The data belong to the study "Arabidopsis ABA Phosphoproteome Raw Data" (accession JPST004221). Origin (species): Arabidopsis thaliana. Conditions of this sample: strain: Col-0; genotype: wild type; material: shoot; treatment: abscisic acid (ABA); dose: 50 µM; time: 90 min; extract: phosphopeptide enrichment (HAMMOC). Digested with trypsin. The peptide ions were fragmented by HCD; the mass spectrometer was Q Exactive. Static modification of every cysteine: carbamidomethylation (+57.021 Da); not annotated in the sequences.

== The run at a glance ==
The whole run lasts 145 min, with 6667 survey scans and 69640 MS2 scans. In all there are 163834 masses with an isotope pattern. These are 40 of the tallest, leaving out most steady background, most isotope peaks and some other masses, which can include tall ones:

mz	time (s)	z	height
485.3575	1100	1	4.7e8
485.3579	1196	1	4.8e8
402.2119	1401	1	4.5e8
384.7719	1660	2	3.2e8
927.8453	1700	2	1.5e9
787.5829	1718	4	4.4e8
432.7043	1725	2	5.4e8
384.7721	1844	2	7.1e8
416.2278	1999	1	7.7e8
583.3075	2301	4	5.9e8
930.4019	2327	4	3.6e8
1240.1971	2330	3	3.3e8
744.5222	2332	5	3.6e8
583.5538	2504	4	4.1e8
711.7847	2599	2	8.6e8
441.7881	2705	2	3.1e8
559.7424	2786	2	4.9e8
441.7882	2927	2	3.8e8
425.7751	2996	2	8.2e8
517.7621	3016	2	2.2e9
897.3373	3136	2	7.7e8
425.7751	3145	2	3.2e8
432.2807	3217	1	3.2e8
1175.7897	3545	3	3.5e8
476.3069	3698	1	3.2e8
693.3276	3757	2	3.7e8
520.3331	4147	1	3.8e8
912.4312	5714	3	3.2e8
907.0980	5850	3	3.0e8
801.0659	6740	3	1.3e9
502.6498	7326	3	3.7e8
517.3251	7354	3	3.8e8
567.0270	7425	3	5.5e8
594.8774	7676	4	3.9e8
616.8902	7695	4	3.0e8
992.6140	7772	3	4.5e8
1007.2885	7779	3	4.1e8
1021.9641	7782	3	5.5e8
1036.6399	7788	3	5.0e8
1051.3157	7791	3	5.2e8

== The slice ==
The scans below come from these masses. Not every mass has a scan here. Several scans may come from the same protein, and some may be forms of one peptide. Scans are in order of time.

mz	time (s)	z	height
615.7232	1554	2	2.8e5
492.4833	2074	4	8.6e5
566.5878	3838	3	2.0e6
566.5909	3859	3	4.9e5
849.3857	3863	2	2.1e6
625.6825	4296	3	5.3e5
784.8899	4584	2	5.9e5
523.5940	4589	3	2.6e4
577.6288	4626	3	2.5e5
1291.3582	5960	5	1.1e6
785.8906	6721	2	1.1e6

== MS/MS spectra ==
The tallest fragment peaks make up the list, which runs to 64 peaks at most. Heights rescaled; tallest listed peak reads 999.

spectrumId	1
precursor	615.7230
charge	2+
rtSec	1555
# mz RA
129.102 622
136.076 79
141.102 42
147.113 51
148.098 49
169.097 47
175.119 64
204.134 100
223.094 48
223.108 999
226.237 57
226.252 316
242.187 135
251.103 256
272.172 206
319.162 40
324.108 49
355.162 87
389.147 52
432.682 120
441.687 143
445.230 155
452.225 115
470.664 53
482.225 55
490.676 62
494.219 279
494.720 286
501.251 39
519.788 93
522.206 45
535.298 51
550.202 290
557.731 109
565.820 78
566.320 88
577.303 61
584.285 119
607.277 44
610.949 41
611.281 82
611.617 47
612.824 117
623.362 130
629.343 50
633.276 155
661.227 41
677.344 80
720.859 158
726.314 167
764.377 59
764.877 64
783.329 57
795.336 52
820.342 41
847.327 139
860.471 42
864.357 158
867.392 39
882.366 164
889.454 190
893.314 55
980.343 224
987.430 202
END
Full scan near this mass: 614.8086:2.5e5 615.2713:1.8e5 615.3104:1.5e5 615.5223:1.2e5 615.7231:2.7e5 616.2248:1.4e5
Proposed sequence: SYSS[Phospho]PM[Oxidation]YDGK [near certain]
Peak assignments: 147.113 (y1) | 204.134 (y2) | 319.162 (y3) | 482.225 (y4) | 726.314 (y6) | 893.314 (y7) | 980.343 (y8) | 490.676 (y8^2+) | 251.103 (b2) | 129.102 (y1-H2O) | 795.336 (y7-H3PO4) | 882.366 (y8-H3PO4) | 441.687 (y8-H3PO4^2+) | 223.108 (a2) | 136.076 (Imm-Y)

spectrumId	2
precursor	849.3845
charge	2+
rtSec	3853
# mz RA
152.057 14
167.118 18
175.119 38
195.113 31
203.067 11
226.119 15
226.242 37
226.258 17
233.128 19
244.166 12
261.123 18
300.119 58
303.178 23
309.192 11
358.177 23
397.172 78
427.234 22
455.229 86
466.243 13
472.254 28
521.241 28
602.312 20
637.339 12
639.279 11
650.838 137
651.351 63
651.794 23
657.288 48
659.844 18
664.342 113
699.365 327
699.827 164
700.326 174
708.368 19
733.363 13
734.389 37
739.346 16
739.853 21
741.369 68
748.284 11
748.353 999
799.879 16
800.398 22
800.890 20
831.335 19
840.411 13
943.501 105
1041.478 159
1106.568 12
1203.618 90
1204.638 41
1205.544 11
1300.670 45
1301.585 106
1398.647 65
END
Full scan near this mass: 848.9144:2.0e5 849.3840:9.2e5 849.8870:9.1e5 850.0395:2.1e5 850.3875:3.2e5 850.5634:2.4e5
Proposed sequence: SDPPPYPIS[Phospho]PTYQR [near certain]
Peak assignments: 175.119 (y1) | 303.178 (y2) | 466.243 (y3) | 664.342 (y5) | 831.335 (y6) | 1041.478 (y8) | 521.241 (y8^2+) | 1301.585 (y10) | 1398.647 (y11) | 699.827 (y11^2+) | 748.353 (y12^2+) | 203.067 (b2) | 300.119 (b3) | 397.172 (b4) | 657.288 (b6) | 733.363 (y6-H3PO4) | 943.501 (y8-H3PO4) | 472.254 (y8-H3PO4^2+) | 1106.568 (y9-H3PO4) | 1203.618 (y10-H3PO4) | 602.312 (y10-H3PO4^2+) | 1300.670 (y11-H3PO4) | 650.838 (y11-H3PO4^2+) | 699.365 (y12-H3PO4^2+) | 739.346 (y12-H2O^2+) | 639.279 (b6-H2O) | 800.398 (prec-H3PO4^2+) | 167.118 (internal PP-CO) | 195.113 (internal PP) | 233.128 (internal PY-CO) | 261.123 (internal PY) | 358.177 (internal PPY) | 455.229 (internal PPPY) | 700.326 (y11^2+ isotope) | 739.853 (y12-H2O^2+ isotope)

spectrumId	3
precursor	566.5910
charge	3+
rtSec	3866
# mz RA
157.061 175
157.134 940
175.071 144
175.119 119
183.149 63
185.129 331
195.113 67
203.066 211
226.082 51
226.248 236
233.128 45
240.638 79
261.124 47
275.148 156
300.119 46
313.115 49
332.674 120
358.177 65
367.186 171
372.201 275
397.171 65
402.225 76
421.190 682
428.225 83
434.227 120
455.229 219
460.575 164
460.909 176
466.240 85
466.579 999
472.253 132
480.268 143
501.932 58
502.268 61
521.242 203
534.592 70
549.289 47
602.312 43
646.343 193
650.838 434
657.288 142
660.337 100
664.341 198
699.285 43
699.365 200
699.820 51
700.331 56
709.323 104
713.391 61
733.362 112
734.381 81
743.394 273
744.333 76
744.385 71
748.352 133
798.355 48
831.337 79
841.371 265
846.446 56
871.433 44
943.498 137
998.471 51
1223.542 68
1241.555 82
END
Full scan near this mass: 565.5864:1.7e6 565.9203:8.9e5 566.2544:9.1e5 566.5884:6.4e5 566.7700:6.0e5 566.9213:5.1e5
The same neutral mass as scan 2, in a different charge state and at about the same time. The peaks in common include scan 2's b6, y1, y3, y5, y6, y8^2+, y11^2+ and y12^2+.
Proposed sequence: SDPPPYPIS[Phospho]PTYQR [near certain]
Peak assignments: 175.119 (y1) | 466.240 (y3) | 664.341 (y5) | 332.674 (y5^2+) | 831.337 (y6) | 521.242 (y8^2+) | 699.820 (y11^2+) | 748.352 (y12^2+) | 203.066 (b2) | 300.119 (b3) | 397.171 (b4) | 657.288 (b6) | 733.362 (y6-H3PO4) | 367.186 (y6-H3PO4^2+) | 846.446 (y7-H3PO4) | 943.498 (y8-H3PO4) | 472.253 (y8-H3PO4^2+) | 602.312 (y10-H3PO4^2+) | 650.838 (y11-H3PO4^2+) | 699.365 (y12-H3PO4^2+) | 175.071 (a2) | 358.177 (internal PPY) | 455.229 (internal PPPY)

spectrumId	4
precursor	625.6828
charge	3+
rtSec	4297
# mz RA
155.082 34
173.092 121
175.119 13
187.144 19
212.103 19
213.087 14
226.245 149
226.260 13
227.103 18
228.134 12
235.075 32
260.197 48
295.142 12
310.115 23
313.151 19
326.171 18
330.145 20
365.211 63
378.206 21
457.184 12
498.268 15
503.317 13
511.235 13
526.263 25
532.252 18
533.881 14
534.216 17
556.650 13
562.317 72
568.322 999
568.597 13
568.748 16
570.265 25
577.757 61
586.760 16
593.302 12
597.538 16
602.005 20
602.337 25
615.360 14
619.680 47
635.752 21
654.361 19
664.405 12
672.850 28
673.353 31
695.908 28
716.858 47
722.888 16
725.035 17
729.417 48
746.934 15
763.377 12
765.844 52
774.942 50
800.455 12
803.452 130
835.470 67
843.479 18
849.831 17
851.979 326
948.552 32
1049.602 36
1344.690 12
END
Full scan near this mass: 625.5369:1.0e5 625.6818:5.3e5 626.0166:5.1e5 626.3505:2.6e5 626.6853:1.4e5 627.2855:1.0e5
Proposed sequence: ATPGGTGGVKTIGNYAAVLK [very likely]
Peak assignments: 260.197 (y2) | 664.405 (y6) | 835.470 (y8) | 948.552 (y9) | 1049.602 (y10) | 695.908 (y14^2+) | 774.942 (y16^2+) | 803.452 (y17^2+) | 851.979 (y18^2+) | 568.322 (y18^3+) | 602.005 (y19^3+) | 173.092 (b2) | 155.082 (b2-H2O) | 619.680 (prec-H2O^3+) | 212.103 (internal PGG) | 313.151 (internal TPGG) | 602.337 (y19^3+ isotope)

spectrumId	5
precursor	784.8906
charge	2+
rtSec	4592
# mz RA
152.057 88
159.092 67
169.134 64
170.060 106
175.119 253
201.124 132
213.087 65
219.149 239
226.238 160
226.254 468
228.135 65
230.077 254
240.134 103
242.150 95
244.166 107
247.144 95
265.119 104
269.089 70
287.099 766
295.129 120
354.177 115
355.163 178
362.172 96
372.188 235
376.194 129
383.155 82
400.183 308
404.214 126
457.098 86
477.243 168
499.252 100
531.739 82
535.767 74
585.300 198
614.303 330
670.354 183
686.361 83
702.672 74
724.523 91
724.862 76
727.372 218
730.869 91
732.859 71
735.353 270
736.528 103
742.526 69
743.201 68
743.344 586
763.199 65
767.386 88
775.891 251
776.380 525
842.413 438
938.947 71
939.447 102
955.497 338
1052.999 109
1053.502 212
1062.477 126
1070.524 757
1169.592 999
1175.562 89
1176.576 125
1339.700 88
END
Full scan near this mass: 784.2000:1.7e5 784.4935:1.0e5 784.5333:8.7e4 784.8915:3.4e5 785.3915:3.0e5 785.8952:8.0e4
Proposed sequence: DNGIVDLVEHTSNR [near certain]
Peak assignments: 175.119 (y1) | 376.194 (y3) | 477.243 (y4) | 614.303 (y5) | 743.344 (y6) | 842.413 (y7) | 955.497 (y8) | 1070.524 (y9) | 535.767 (y9^2+) | 1169.592 (y10) | 585.300 (y10^2+) | 1339.700 (y12) | 670.354 (y12^2+) | 230.077 (b2) | 287.099 (b3) | 400.183 (b4) | 499.252 (b5) | 1053.502 (y9-NH3) | 269.089 (b3-H2O) | 383.155 (b4-NH3) | 1175.562 (b11-H2O) | 372.188 (a4) | 776.380 (prec-NH3^2+)

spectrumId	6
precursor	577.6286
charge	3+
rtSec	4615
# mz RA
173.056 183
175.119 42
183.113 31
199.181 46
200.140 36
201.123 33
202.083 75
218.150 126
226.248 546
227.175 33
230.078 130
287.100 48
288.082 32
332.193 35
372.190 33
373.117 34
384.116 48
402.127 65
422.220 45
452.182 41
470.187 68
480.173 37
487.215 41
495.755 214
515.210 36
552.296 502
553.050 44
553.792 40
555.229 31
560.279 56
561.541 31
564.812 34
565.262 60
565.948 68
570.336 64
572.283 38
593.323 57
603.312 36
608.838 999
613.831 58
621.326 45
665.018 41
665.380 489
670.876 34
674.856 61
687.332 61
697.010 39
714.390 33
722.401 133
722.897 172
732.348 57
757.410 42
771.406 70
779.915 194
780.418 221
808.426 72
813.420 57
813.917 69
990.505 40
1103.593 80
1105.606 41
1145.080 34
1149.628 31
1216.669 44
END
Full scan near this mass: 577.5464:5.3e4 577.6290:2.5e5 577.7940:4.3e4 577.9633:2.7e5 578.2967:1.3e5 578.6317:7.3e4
Proposed sequence: DGNN[Deamidated]ILLFRPEENAK [toss-up]; or DGN[Deamidated]NILLFRPEENAK [toss-up]
The fragments leave the site open.
Peak assignments, taking the likeliest candidate: 218.150 (y2) | 332.193 (y3) | 687.332 (y6) | 422.220 (y7^2+) | 990.505 (y8) | 495.755 (y8^2+) | 1103.593 (y9) | 552.296 (y9^2+) | 1216.669 (y10) | 608.838 (y10^2+) | 665.380 (y11^2+) | 722.897 (y12^2+) | 779.915 (y13^2+) | 808.426 (y14^2+) | 173.056 (b2) | 287.100 (b3) | 402.127 (b4) | 515.210 (b5) | 200.140 (y2-H2O) | 201.123 (y2-NH3) | 771.406 (y13-NH3^2+) | 384.116 (b4-H2O) | 487.215 (a5) | 199.181 (internal IL-CO) | 202.083 (internal NN[Deamidated]-CO) | 227.175 (internal IL) | 230.078 (internal NN[Deamidated]) | 470.187 (internal PEEN) | 780.418 (y13^2+ isotope)

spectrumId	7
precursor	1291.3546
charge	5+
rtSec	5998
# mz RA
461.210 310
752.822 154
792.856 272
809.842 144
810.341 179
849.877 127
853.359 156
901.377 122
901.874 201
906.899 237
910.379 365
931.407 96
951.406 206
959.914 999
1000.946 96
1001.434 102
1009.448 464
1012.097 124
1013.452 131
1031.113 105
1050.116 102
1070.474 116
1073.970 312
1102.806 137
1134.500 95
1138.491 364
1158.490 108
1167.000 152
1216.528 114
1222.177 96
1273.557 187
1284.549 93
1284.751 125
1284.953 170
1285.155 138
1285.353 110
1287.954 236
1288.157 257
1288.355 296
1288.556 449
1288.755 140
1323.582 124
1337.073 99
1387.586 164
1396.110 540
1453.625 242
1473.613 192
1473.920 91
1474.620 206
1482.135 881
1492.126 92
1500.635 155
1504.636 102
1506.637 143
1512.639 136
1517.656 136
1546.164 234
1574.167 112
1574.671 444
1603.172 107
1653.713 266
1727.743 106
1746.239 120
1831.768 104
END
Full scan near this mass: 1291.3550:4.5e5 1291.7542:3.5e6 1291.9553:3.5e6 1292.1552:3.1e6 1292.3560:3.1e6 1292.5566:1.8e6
Proposed sequence: no reliable match

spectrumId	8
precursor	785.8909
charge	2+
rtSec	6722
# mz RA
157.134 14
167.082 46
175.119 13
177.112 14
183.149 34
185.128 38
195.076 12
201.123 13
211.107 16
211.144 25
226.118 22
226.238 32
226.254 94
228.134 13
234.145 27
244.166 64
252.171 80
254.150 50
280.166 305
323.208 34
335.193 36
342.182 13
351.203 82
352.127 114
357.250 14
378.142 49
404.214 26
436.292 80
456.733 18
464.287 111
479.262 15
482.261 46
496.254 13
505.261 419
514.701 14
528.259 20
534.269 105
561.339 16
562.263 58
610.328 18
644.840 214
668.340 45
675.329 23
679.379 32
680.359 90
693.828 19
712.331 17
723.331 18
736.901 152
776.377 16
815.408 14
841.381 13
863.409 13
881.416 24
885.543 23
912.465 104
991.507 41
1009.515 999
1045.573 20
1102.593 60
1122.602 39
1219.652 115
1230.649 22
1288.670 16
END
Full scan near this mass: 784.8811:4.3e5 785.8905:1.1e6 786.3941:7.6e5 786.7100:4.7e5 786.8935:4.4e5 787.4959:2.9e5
Proposed sequence: IAS[Phospho]PLPPFWFTSK [near certain]
Peak assignments: 234.145 (y2) | 335.193 (y3) | 482.261 (y4) | 668.340 (y5) | 815.408 (y6) | 912.465 (y7) | 456.733 (y7^2+) | 1009.515 (y8) | 505.261 (y8^2+) | 1122.602 (y9) | 1219.652 (y10) | 610.328 (y10^2+) | 693.828 (y11^2+) | 185.128 (b2) | 352.127 (b3) | 562.263 (b5) | 991.507 (y8-H2O) | 496.254 (y8-H2O^2+) | 1288.670 (y11-H3PO4) | 644.840 (y11-H3PO4^2+) | 680.359 (y12-H3PO4^2+) | 254.150 (b3-H3PO4) | 351.203 (b4-H3PO4) | 464.287 (b5-H3PO4) | 561.339 (b6-H3PO4) | 157.134 (a2) | 534.269 (a5) | 736.901 (prec-H3PO4^2+) | 183.149 (internal PL-CO) | 211.144 (internal PL) | 342.182 (internal PPF) | 378.142 (internal S[Phospho]PL) | 528.259 (internal PPFW) | 675.329 (internal PPFWF) | 776.377 (internal PPFWFT)

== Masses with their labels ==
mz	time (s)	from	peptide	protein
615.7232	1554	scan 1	SYSS[Phospho]PM[Oxidation]YDGK	Pyridoxal phosphate (PLP)-dependent transferases superfamily protein (F4IMJ8)
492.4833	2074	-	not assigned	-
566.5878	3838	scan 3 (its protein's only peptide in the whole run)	SDPPPYPIS[Phospho]PTYQR	hypothetical protein (A0A178VNP5) (rests on one peptide)
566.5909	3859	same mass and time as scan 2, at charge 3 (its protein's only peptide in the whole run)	SDPPPYPIS[Phospho]PTYQR	hypothetical protein (A0A178VNP5) (rests on one peptide)
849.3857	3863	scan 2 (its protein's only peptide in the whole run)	SDPPPYPIS[Phospho]PTYQR	hypothetical protein (A0A178VNP5) (rests on one peptide)
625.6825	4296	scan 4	ATPGGTGGVKTIGNYAAVLK	BCAT3 (or a close relative)
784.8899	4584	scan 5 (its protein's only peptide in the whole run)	DNGIVDLVEHTSNR	Diphthine--ammonia ligase (F4J3Q1) (rests on one peptide)
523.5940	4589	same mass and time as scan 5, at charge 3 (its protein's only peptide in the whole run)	DNGIVDLVEHTSNR	Diphthine--ammonia ligase (F4J3Q1) (rests on one peptide)
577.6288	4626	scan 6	DGNN[Deamidated]ILLFRPEENAK (site uncertain)	BCAT3
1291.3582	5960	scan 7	not assigned	-
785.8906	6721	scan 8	IAS[Phospho]PLPPFWFTSK	Pyridoxal phosphate (PLP)-dependent transferases superfamily protein (F4IMJ8)

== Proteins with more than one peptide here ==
- Scans 1 and 8: 2 peptides of Pyridoxal phosphate (PLP)-dependent transferases superfamily protein (At2g23520, F4IMJ8). These scans cover residues 528-540 and 550-559 of its 895 residues.
- Scans 4 and 6: 2 peptides of Branched-chain-amino-acid aminotransferase 3, chloroplastic (BCAT3, Q9M401). These scans cover residues 142-156 and 250-269 of its 413 residues. 1 of the peptides could also come from a close relative.